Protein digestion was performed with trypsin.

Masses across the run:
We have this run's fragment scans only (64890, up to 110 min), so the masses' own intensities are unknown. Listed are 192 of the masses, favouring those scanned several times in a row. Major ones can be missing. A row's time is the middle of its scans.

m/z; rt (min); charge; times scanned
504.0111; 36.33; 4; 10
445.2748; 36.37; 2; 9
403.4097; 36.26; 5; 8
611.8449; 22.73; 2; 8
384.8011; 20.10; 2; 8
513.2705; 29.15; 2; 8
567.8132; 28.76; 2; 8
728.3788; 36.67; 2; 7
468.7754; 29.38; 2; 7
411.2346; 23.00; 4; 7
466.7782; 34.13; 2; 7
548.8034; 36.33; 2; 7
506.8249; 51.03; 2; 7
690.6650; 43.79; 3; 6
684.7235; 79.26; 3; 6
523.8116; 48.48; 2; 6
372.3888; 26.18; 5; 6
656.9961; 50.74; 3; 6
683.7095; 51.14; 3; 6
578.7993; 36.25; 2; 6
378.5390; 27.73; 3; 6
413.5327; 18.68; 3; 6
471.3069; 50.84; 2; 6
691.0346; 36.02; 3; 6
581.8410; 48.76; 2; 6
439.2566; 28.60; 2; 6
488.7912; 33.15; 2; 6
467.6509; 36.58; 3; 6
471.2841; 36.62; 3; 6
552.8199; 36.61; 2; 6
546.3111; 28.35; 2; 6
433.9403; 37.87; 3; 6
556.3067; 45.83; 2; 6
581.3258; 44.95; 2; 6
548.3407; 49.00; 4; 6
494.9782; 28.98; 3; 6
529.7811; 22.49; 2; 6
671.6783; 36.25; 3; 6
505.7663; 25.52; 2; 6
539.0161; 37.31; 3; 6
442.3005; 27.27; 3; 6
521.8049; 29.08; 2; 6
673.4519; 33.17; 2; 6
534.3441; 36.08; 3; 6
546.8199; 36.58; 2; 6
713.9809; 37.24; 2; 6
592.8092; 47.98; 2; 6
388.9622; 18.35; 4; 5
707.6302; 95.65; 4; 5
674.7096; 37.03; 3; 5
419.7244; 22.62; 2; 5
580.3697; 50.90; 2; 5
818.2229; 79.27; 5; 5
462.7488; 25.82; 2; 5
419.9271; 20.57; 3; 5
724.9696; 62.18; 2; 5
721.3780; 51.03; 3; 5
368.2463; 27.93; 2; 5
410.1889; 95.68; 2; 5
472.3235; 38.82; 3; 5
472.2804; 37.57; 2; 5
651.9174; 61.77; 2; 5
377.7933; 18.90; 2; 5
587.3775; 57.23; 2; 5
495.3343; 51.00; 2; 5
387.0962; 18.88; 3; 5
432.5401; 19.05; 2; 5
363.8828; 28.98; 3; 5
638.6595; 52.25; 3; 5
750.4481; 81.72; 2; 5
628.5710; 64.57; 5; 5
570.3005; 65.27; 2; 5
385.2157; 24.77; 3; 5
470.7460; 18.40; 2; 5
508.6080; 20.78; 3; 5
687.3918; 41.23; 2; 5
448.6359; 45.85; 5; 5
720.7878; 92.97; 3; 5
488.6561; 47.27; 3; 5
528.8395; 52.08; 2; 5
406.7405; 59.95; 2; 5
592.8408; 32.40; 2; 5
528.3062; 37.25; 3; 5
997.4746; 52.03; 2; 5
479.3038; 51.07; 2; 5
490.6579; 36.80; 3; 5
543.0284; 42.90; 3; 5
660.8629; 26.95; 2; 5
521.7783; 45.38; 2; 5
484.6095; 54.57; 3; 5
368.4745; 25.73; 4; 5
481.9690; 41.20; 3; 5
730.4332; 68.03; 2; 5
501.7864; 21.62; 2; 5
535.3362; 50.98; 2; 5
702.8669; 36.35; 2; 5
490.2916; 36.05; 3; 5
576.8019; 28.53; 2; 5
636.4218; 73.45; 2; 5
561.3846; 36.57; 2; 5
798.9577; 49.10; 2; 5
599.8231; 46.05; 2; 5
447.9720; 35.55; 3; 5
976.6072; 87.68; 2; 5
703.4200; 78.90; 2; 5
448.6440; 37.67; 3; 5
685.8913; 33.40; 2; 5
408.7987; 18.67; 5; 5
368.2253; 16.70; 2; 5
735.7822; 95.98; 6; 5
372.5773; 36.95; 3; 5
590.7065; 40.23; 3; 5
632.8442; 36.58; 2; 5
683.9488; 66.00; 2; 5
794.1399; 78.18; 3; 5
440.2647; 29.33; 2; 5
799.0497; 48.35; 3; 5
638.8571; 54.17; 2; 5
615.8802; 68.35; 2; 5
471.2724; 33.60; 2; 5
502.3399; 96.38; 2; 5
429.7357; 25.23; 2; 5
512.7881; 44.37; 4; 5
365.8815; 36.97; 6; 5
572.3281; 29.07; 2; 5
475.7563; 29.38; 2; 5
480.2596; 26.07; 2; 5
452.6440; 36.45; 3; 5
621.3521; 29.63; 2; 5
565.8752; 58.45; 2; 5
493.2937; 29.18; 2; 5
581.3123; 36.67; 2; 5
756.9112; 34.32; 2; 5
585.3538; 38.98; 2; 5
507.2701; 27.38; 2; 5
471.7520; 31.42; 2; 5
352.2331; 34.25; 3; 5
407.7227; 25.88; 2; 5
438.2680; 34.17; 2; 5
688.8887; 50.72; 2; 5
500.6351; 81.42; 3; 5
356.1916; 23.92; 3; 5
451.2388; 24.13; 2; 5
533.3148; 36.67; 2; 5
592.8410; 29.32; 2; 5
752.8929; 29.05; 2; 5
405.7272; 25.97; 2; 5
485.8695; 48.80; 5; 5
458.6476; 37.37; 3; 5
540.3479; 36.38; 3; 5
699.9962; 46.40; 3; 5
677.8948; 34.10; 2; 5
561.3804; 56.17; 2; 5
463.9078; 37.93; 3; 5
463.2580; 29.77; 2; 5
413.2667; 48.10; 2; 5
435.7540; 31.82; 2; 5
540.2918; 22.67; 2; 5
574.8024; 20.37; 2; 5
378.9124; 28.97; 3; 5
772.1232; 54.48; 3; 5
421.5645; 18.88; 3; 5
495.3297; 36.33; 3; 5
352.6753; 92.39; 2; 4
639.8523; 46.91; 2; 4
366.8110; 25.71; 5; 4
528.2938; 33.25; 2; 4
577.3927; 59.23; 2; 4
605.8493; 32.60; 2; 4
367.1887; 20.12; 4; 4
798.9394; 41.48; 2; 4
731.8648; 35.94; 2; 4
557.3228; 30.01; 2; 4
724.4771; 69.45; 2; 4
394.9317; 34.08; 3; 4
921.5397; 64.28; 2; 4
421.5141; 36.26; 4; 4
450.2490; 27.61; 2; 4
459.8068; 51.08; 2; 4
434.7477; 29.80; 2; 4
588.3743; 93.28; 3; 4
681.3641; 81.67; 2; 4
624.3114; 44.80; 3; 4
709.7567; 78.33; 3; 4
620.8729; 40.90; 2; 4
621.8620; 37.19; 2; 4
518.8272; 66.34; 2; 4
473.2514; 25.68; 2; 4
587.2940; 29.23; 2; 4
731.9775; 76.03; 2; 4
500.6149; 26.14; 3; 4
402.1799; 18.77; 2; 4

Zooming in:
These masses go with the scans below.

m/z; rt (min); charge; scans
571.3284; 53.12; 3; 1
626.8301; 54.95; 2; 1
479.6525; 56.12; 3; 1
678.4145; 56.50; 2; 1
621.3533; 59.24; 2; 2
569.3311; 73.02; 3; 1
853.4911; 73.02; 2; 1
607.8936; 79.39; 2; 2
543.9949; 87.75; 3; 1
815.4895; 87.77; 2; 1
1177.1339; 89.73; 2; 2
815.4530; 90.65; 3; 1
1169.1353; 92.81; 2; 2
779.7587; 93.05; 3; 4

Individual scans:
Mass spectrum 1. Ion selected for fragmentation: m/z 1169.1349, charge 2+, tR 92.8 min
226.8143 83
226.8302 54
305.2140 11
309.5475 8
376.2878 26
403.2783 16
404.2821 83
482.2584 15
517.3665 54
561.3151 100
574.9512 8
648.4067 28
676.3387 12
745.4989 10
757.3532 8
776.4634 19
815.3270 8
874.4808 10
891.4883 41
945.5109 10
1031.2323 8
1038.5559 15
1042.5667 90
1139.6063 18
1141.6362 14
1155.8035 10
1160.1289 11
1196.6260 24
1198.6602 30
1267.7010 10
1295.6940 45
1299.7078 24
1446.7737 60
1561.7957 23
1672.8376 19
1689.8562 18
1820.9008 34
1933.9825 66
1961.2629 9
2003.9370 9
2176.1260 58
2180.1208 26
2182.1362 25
Interpretation: (+304.21)-VLMQDFTGVPAVVDLAAMR 0.99
Interpreted peaks: {"y5": 561.3151, "y6": 676.3387, "y8": 874.4808, "y9": 945.5109, "y10": 1042.5667, "y11": 1141.6362, "y12": 1198.6602, "y13": 1299.7078, "y14": 1446.7737, "y15": 1561.7957, "y16": 1689.8562, "y17": 1820.9008, "y18": 1933.9825, "b1": 404.2821, "b2": 517.3665, "b3": 648.4067, "b4": 776.4634, "b5": 891.4883, "b6": 1038.5559, "b7": 1139.6063, "b8": 1196.6260, "b9": 1295.6940, "y16-17": 1672.8376, "a1": 376.2878, "a9": 1267.7010, "p-18^2+": 1160.1289, "PAVVD internal": 482.2584, "cleaved tag": 305.2140}

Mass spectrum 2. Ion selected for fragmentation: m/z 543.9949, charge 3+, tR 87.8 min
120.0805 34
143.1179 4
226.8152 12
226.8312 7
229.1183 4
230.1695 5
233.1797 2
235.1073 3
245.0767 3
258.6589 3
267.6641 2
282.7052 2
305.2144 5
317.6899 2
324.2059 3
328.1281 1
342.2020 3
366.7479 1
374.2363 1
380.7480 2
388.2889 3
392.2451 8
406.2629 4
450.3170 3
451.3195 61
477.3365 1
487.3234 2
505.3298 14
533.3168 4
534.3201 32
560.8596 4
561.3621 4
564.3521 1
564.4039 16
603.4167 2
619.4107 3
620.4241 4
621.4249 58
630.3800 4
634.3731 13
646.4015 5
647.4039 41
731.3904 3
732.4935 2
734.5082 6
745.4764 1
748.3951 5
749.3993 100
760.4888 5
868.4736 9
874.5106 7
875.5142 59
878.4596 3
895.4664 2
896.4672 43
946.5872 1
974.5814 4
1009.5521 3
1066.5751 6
Interpretation: (+304.21)-SLEDFLGLK(+304.21) 0.99
Interpreted peaks: {"y1": 451.3195, "y2": 564.4039, "y2^2+": 282.7052, "y3": 621.4249, "y4": 734.5082, "b1": 392.2451, "b2": 505.3298, "b3": 634.3731, "b4": 749.3993, "b5": 896.4672, "b6": 1009.5521, "b7": 1066.5751, "y3-18": 603.4167, "b2-18": 487.3234, "b4-18": 731.3904, "b5-18": 878.4596, "a2": 477.3365, "a5": 868.4736, "ED internal": 245.0767, "Imm-F": 120.0805, "cleaved tag": 305.2144}

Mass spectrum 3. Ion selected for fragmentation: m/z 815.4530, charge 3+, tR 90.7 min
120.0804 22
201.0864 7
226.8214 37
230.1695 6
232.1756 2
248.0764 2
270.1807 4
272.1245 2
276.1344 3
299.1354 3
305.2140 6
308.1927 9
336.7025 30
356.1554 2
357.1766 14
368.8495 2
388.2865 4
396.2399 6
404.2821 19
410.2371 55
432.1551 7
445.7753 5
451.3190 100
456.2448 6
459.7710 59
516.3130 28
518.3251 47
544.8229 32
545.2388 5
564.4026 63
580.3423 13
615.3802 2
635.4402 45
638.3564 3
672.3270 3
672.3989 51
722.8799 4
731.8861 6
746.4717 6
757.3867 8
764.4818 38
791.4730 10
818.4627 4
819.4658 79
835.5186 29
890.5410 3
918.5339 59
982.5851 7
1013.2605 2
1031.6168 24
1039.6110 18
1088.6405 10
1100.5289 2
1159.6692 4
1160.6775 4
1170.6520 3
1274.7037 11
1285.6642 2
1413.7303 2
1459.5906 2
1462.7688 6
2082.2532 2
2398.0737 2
Interpretation: (+304.21)-VNPGFVLGADMGFAEAIK(+304.21) 0.99
Interpreted peaks: {"y1": 451.3190, "y2": 564.4026, "y3": 635.4402, "y4": 764.4818, "y5": 835.5186, "y6": 982.5851, "y7": 1039.6110, "y8": 1170.6520, "y9": 1285.6642, "y11": 1413.7303, "b1": 404.2821, "b2": 518.3251, "b3": 615.3802, "b4": 672.3989, "b5": 819.4658, "b6": 918.5339, "b7": 1031.6168, "b8": 1088.6405, "b9": 1159.6692, "b10": 1274.7037, "b12": 1462.7688, "y4-18": 746.4717, "a5": 791.4730, "a6": 890.5410, "AE internal": 201.0864, "VLG internal": 270.1807, "AEA internal": 272.1245, "GFA internal": 276.1344, "LGAD internal": 357.1766, "Imm-F": 120.0804, "cleaved tag": 305.2140, "b9 M+1": 1160.6775}

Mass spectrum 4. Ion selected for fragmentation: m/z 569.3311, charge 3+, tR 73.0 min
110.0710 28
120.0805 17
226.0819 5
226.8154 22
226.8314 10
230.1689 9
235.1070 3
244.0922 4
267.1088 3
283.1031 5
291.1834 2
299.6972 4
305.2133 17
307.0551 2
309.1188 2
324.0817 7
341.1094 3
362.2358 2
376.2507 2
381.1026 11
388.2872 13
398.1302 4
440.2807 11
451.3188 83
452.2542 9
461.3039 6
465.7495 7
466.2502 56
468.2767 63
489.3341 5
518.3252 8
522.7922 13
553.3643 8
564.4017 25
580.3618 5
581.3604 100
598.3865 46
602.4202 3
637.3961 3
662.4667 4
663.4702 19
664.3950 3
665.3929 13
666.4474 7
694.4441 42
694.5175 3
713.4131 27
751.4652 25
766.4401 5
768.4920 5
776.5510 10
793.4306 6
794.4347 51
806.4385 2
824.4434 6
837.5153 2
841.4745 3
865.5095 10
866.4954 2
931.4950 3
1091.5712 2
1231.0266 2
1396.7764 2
Interpretation: (+304.21)-YLLGNQDFK(+304.21) 0.99
Interpreted peaks: {"y1": 451.3188, "y2": 598.3865, "y2^2+": 299.6972, "y3": 713.4131, "y4": 841.4745, "b1": 468.2767, "b2": 581.3604, "b3": 694.4441, "b4": 751.4652, "b5": 865.5095, "y2-17^2+": 291.1834, "y4-17": 824.4434, "b7-17": 1091.5712, "a1": 440.2807, "a2": 553.3643, "a3": 666.4474, "a5": 837.5153, "QD internal": 244.0922, "Imm-F": 120.0805, "cleaved tag": 305.2133}

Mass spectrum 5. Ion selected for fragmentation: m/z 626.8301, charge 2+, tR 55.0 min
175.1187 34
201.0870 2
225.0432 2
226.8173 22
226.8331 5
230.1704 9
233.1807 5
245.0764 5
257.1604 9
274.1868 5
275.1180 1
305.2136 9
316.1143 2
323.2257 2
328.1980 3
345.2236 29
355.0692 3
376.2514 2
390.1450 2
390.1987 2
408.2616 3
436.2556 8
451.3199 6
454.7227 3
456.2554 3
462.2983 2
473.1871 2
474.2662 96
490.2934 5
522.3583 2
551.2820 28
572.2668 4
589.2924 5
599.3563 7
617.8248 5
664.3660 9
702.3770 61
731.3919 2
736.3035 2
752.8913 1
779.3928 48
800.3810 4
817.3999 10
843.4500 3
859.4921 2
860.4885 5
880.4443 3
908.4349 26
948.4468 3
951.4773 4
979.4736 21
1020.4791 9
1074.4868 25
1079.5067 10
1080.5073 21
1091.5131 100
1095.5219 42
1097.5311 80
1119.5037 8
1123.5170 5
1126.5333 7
Interpretation: (+304.21)-MDIDEAVR 0.99
Interpreted peaks: {"y1": 175.1187, "y2": 274.1868, "y3": 345.2236, "y4": 474.2662, "y5": 589.2924, "y6": 702.3770, "y7": 817.3999, "b1": 436.2556, "b2": 551.2820, "b3": 664.3660, "b4": 779.3928, "b5": 908.4349, "b6": 979.4736, "y2-17": 257.1604, "y3-17": 328.1980, "y4-18": 456.2554, "y5-17": 572.2668, "y7-17": 800.3810, "a1": 408.2616, "a5": 880.4443, "a6": 951.4773, "p-18^2+": 617.8248, "EA internal": 201.0870, "DE internal": 245.0764, "DEA internal": 316.1143, "DIDE internal": 473.1871, "cleaved tag": 305.2136}

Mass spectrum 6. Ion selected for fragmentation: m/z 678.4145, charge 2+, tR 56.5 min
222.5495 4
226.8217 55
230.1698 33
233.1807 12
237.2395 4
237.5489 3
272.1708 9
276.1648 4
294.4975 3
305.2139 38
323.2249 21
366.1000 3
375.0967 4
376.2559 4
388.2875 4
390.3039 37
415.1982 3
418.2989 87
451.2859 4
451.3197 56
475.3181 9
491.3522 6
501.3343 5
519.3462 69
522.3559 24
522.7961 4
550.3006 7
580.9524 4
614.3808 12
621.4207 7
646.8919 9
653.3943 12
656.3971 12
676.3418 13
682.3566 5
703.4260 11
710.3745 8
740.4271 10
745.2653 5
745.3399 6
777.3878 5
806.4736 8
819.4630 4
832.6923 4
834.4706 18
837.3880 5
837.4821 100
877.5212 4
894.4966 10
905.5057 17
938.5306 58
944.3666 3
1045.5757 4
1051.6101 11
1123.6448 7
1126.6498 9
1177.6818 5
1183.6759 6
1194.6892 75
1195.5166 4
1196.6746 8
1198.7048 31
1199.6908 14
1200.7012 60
Interpretation: (+304.21)-ITPSMAK(+304.21) 0.99
Interpreted peaks: {"y1": 451.3197, "y2": 522.3559, "y3": 653.3943, "y4": 740.4271, "y5": 837.4821, "y6": 938.5306, "b1": 418.2989, "b2": 519.3462, "b4": 703.4260, "b5": 834.4706, "b6": 905.5057, "y5-18": 819.4630, "b2-18": 501.3343, "a1": 390.3039, "a2": 491.3522, "a5": 806.4736, "cleaved tag": 305.2139}

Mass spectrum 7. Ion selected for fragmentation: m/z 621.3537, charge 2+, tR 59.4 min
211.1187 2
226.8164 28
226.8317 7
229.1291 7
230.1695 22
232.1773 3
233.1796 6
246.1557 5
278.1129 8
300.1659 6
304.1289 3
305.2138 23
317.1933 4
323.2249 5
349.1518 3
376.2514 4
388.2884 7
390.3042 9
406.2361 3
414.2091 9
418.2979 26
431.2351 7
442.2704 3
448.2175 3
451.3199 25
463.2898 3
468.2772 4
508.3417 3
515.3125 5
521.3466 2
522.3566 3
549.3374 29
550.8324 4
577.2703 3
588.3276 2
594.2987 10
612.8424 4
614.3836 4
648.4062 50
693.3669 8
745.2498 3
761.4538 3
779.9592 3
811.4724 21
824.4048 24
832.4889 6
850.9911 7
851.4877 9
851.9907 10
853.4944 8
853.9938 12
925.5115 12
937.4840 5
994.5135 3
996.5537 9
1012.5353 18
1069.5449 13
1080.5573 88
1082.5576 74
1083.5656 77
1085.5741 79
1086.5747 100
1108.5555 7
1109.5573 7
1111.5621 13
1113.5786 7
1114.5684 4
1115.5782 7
Interpretation: (+304.21)-LMVYNAAR 0.99
Interpreted peaks: {"y2": 246.1557, "y3": 317.1933, "y4": 431.2351, "y5": 594.2987, "y6": 693.3669, "y7": 824.4048, "b1": 418.2979, "b2": 549.3374, "b3": 648.4062, "b4": 811.4724, "b5": 925.5115, "b6": 996.5537, "y2-17": 229.1291, "y3-17": 300.1659, "y4-17": 414.2091, "y5-17": 577.2703, "a1": 390.3042, "a2": 521.3466, "p-17^2+": 612.8424, "YNA internal": 349.1518, "VYNA internal": 448.2175, "cleaved tag": 305.2138}

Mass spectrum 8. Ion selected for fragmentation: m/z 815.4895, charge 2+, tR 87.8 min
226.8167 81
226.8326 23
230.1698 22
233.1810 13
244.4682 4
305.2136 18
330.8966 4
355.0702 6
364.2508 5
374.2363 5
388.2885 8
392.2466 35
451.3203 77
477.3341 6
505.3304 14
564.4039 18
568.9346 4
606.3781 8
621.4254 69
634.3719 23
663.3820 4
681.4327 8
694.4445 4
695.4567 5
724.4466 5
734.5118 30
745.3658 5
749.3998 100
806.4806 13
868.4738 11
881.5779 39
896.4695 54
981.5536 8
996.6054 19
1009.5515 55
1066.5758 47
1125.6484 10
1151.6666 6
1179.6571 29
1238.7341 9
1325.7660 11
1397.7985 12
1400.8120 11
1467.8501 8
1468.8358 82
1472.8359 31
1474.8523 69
The same neutral mass as scan 2, at another charge and at about the same time. Recurring here: that scan's b4, b5, b6, b7, y1, y2, y3 and y4.
Interpretation: (+304.21)-SLEDFLGLK(+304.21) 0.99
Interpreted peaks: {"y1": 451.3203, "y2": 564.4039, "y3": 621.4254, "y4": 734.5118, "y5": 881.5779, "y6": 996.6054, "y7": 1125.6484, "y8": 1238.7341, "b1": 392.2466, "b2": 505.3304, "b3": 634.3719, "b4": 749.3998, "b5": 896.4695, "b6": 1009.5515, "b7": 1066.5758, "b8": 1179.6571, "a1": 364.2508, "a2": 477.3341, "a3": 606.3781, "a5": 868.4738, "a6": 981.5536, "a8": 1151.6666, "p-18^2+": 806.4806, "cleaved tag": 305.2136}

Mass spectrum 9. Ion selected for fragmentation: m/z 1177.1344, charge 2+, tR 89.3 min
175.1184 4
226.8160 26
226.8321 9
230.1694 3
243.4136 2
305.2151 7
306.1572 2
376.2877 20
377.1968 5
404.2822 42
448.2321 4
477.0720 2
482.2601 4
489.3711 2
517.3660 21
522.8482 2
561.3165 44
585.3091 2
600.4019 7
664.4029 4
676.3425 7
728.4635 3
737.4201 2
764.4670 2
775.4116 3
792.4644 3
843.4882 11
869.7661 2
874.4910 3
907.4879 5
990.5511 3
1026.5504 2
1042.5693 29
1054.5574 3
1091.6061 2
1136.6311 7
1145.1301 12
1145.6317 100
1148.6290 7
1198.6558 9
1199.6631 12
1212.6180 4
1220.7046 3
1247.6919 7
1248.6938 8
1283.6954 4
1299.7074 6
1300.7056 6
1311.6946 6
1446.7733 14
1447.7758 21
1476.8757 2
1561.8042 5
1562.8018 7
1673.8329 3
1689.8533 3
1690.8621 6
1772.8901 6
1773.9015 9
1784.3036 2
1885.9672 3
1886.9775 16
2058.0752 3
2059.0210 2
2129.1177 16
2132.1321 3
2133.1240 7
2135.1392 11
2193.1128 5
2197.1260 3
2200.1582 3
Against scan 1, the neutral mass is about 16.00 Da heavier. Recurring here: scan 1's y5, y6, y10, y12, y13, y14, y15 and y16. Moved by the same mass: that scan's b3 to 664.4029, b4 to 792.4644, b5 to 907.4879, b6 to 1054.5574, b8 to 1212.6180.
Interpretation: (+304.21)-VLM(+15.99)QDFTGVPAVVDLAAMR 0.99
Interpreted peaks: {"y1": 175.1184, "y2": 306.1572, "y3": 377.1968, "y4": 448.2321, "y5": 561.3165, "y6": 676.3425, "y7": 775.4116, "y10": 1042.5693, "y12": 1198.6558, "y13": 1299.7074, "y14": 1446.7733, "y15": 1561.8042, "y16": 1689.8533, "b1": 404.2822, "b2": 517.3660, "b3": 664.4029, "b4": 792.4644, "b5": 907.4879, "b6": 1054.5574, "b8": 1212.6180, "b9": 1311.6946, "y17-64": 1772.8901, "b3-64": 600.4019, "b4-64": 728.4635, "b5-64": 843.4882, "b6-64": 990.5511, "b7-64": 1091.6061, "b8-64": 1148.6290, "b9-64": 1247.6919, "a1": 376.2877, "a2": 489.3711, "a4": 764.4670, "a9": 1283.6954, "p-64^2+": 1145.1301, "PAVVD internal": 482.2601, "cleaved tag": 305.2151, "y12 M+1": 1199.6631, "b9-64 M+1": 1248.6938, "y13 M+1": 1300.7056, "y14 M+1": 1447.7758, "y15 M+1": 1562.8018, "y17-64 M+1": 1773.9015}

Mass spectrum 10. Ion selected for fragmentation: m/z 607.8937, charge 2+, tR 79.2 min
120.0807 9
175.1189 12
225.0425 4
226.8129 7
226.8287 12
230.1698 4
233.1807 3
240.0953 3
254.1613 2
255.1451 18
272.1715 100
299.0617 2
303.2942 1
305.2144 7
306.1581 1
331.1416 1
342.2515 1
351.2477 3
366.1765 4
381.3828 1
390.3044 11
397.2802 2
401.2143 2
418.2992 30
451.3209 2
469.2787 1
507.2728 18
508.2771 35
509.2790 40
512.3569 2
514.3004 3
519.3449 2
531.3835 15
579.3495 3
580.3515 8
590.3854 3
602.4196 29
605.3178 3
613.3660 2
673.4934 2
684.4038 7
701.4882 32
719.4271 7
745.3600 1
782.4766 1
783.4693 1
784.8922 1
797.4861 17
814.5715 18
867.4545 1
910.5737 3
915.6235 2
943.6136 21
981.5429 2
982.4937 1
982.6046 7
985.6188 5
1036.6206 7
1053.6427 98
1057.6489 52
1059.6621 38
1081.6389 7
Interpretation: (+304.21)-IIAVLEPR 0.50; (+304.21)-ILAVLEPR 0.50
These differ only by I and L, which have the same mass.
Interpreted peaks for the first candidate: {"y1": 175.1189, "y2": 272.1715, "y3": 401.2143, "y4": 514.3004, "y5": 613.3660, "y6": 684.4038, "y7": 797.4861, "b1": 418.2992, "b2": 531.3835, "b3": 602.4196, "b4": 701.4882, "b5": 814.5715, "b6": 943.6136, "y2-18": 254.1613, "y2-17": 255.1451, "a1": 390.3044, "a4": 673.4934, "a6": 915.6235, "IAVL internal": 397.2802, "cleaved tag": 305.2144}

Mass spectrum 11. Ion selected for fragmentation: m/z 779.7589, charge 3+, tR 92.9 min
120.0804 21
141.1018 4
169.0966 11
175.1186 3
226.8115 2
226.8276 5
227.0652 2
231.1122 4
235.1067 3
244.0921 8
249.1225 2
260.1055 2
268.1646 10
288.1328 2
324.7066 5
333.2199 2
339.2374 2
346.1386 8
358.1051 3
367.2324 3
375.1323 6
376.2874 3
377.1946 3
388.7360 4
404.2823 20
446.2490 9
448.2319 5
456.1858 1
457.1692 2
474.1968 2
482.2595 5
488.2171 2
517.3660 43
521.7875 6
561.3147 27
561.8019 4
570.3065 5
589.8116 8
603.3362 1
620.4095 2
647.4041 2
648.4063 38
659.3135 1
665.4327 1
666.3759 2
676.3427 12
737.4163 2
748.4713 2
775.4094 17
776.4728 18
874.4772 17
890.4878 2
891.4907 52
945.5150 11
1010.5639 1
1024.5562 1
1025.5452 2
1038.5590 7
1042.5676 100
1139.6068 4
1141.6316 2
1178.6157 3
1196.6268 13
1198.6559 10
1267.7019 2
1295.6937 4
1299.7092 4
The same neutral mass as scan 1, in a different charge state and at about the same time. The peaks in common include scan 1's y5, y6, y8, y9, y10, y11, y12 and y13.
Interpretation: (+304.21)-VLMQDFTGVPAVVDLAAMR 0.99
Interpreted peaks: {"y1": 175.1186, "y3": 377.1946, "y4": 448.2319, "y5": 561.3147, "y6": 676.3427, "y7": 775.4094, "y8": 874.4772, "y9": 945.5150, "y10": 1042.5676, "y10^2+": 521.7875, "y11": 1141.6316, "y12": 1198.6559, "y13": 1299.7092, "b1": 404.2823, "b2": 517.3660, "b3": 648.4063, "b5": 891.4907, "b6": 1038.5590, "b7": 1139.6068, "b8": 1196.6268, "b9": 1295.6937, "y6-17": 659.3135, "y10-18": 1024.5562, "y10-17": 1025.5452, "b8-18": 1178.6157, "a1": 376.2874, "a3": 620.4095, "a6": 1010.5639, "a9": 1267.7019, "PA-28 internal": 141.1018, "PA internal": 169.0966, "FT-18 internal": 231.1122, "QD internal": 244.0921, "FT internal": 249.1225, "MQ internal": 260.1055, "VPA internal": 268.1646, "VPAV internal": 367.2324, "MQD internal": 375.1323, "PAVVD internal": 482.2595, "LMQD internal": 488.2171, "Imm-F": 120.0804}

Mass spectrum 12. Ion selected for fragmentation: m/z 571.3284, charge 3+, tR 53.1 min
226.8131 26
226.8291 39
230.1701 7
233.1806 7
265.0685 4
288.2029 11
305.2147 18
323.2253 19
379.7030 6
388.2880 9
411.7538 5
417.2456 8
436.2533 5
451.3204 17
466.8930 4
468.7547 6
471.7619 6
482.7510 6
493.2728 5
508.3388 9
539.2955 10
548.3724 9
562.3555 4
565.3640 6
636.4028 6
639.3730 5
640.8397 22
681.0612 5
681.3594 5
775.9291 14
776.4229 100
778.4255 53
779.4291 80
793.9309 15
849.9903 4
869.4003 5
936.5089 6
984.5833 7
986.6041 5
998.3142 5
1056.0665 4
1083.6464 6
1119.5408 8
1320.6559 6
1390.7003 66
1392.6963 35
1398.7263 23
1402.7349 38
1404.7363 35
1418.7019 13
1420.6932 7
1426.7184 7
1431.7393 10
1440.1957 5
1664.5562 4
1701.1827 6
Interpretation: unassigned

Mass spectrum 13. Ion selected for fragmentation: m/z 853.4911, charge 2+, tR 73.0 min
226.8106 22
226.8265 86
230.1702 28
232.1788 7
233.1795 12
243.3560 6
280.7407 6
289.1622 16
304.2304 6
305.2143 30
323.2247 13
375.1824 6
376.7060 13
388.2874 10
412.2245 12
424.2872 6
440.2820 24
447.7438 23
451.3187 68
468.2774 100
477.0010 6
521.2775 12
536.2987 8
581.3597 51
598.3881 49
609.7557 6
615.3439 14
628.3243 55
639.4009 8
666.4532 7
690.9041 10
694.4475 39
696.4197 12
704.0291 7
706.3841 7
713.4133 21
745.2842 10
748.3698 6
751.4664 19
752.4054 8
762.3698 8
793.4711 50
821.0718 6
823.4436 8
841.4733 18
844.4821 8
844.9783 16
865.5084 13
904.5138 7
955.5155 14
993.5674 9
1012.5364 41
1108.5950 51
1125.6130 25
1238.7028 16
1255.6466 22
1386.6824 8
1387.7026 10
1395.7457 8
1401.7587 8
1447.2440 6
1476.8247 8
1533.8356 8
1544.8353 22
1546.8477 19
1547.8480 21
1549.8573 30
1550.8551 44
The same neutral mass as scan 4, in a different charge state and at about the same time. The peaks in common include scan 4's b2, b3, b4, b5, y1, y2, y3 and y4.
Interpretation: (+304.21)-YLLGNQDFK(+304.21) 0.99
Interpreted peaks: {"y1": 451.3187, "y2": 598.3881, "y3": 713.4133, "y4": 841.4733, "y5": 955.5155, "y6": 1012.5364, "y7": 1125.6130, "y8": 1238.7028, "b1": 468.2774, "b2": 581.3597, "b3": 694.4475, "b4": 751.4664, "b5": 865.5084, "b6": 993.5674, "b7": 1108.5950, "a1": 440.2820, "a3": 666.4532, "p-18^2+": 844.4821, "p-17^2+": 844.9783, "cleaved tag": 305.2143}
Another precursor seems to contribute: (+304.21)-FYHAAFVDMHLEPGSTK(+304.21) (3+), giving b2 615.3439, y3 639.4009, y4 696.4197, b3 752.4054, y5 793.4711, b4 823.4436, b8 1255.6466, b9 1386.6824

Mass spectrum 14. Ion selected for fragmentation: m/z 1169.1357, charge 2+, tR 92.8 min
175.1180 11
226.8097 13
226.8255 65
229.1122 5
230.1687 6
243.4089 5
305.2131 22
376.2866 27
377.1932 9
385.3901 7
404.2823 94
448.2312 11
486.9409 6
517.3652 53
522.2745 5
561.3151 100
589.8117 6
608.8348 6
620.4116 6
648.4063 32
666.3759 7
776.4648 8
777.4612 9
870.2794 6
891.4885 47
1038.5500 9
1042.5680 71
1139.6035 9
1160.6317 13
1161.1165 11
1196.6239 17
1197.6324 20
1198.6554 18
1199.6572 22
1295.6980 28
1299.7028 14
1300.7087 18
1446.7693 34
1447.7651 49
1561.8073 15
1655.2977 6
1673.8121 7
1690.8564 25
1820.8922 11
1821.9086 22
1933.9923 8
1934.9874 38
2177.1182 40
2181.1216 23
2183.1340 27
Same precursor as scan 1 and at about the same time. Recurring here: scan 1's y5, y10, y12, y13, y14, y15, y17 and y18.
Interpretation: (+304.21)-VLMQDFTGVPAVVDLAAMR 0.99
Interpreted peaks: {"y1": 175.1180, "y3": 377.1932, "y4": 448.2312, "y5": 561.3151, "y10": 1042.5680, "y12": 1198.6554, "y13": 1299.7028, "y14": 1446.7693, "y15": 1561.8073, "y17": 1820.8922, "y18": 1933.9923, "b1": 404.2823, "b2": 517.3652, "b3": 648.4063, "b4": 776.4648, "b5": 891.4885, "b6": 1038.5500, "b7": 1139.6035, "b8": 1196.6239, "b9": 1295.6980, "a1": 376.2866, "a3": 620.4116, "cleaved tag": 305.2131, "b8 M+1": 1197.6324, "y12 M+1": 1199.6572, "y13 M+1": 1300.7087, "y14 M+1": 1447.7651, "y17 M+1": 1821.9086}

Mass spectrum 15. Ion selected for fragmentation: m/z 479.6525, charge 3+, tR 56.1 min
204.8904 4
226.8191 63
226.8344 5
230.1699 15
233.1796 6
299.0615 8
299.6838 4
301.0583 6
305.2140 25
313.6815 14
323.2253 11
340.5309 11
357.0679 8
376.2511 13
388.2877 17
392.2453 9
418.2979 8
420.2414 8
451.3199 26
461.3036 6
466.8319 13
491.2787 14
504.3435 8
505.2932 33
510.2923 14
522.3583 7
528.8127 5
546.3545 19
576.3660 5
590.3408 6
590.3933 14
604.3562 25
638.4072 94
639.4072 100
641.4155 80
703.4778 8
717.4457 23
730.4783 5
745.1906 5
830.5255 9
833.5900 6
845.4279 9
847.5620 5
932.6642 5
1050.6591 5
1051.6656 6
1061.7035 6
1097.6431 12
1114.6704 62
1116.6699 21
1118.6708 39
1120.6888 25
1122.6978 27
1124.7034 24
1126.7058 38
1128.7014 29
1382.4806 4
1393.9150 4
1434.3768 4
Interpretation: (+304.21)-AEVLLK(+304.21)R 0.98
Interpreted peaks: {"y4": 833.5900, "y5": 932.6642, "y5^2+": 466.8319, "y6": 1061.7035, "b1": 376.2511, "b2": 505.2932, "b3": 604.3562, "b4": 717.4457, "b5": 830.5255, "y2-17": 590.3933, "y3-17": 703.4778, "a3": 576.3660, "cleaved tag": 305.2140}

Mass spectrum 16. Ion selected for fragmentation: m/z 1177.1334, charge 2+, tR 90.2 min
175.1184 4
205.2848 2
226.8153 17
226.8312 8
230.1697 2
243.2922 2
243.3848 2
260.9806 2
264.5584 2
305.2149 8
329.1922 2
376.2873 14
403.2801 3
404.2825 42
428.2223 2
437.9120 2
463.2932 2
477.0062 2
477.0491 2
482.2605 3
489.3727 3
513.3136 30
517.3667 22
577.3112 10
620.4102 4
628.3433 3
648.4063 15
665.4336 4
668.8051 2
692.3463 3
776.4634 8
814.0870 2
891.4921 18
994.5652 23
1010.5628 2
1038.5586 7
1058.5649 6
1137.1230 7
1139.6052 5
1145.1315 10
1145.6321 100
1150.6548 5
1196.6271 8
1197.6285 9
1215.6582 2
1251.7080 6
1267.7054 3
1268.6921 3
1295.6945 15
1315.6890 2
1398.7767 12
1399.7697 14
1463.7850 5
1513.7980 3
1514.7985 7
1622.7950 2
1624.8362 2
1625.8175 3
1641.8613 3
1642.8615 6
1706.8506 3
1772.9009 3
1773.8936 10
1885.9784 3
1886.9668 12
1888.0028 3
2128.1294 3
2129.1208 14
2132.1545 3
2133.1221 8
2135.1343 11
Same precursor as scan 9. A modification may sit on another residue here, which would move the fragments between the two sites. Shared peaks include scan 9's b1, b2 and y1.
Interpretation: (+304.21)-VLMQDFTGVPAVVDLAAM(+15.99)R 0.99
Interpreted peaks: {"y1": 175.1184, "y5": 577.3112, "y10": 1058.5649, "y13": 1315.6890, "b1": 404.2825, "b2": 517.3667, "b3": 648.4063, "b4": 776.4634, "b5": 891.4921, "b6": 1038.5586, "b7": 1139.6052, "b8": 1196.6271, "b9": 1295.6945, "b11": 1463.7850, "y3-64": 329.1922, "y5-64": 513.3136, "y6-64": 628.3433, "y10-64": 994.5652, "y12-64": 1150.6548, "y12-17": 1197.6285, "y13-64": 1251.7080, "y14-64": 1398.7767, "y15-64": 1513.7980, "y16-64": 1641.8613, "y17-64": 1772.9009, "y18-64": 1885.9784, "a1": 376.2873, "a2": 489.3727, "a3": 620.4102, "a6": 1010.5628, "a9": 1267.7054, "p-64^2+": 1145.1315, "PAVVD internal": 482.2605, "cleaved tag": 305.2149, "y14-64 M+1": 1399.7697}

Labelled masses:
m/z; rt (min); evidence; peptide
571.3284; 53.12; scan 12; no label
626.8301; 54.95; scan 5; (+304.21)-MDIDEAVR
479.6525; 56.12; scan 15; (+304.21)-AEVLLK(+304.21)R
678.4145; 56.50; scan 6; (+304.21)-ITPSMAK(+304.21)
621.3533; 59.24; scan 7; (+304.21)-LMVYNAAR
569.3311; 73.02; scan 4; (+304.21)-YLLGNQDFK(+304.21)
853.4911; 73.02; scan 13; (+304.21)-YLLGNQDFK(+304.21)
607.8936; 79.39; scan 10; (+304.21)-IIAVLEPR (I or L uncertain)
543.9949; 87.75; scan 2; (+304.21)-SLEDFLGLK(+304.21)
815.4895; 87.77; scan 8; (+304.21)-SLEDFLGLK(+304.21)
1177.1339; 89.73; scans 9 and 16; (+304.21)-VLM(+15.99)QDFTGVPAVVDLAAMR
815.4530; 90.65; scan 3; (+304.21)-VNPGFVLGADMGFAEAIK(+304.21)
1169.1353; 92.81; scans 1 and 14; (+304.21)-VLMQDFTGVPAVVDLAAMR
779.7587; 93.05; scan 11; (+304.21)-VLMQDFTGVPAVVDLAAMR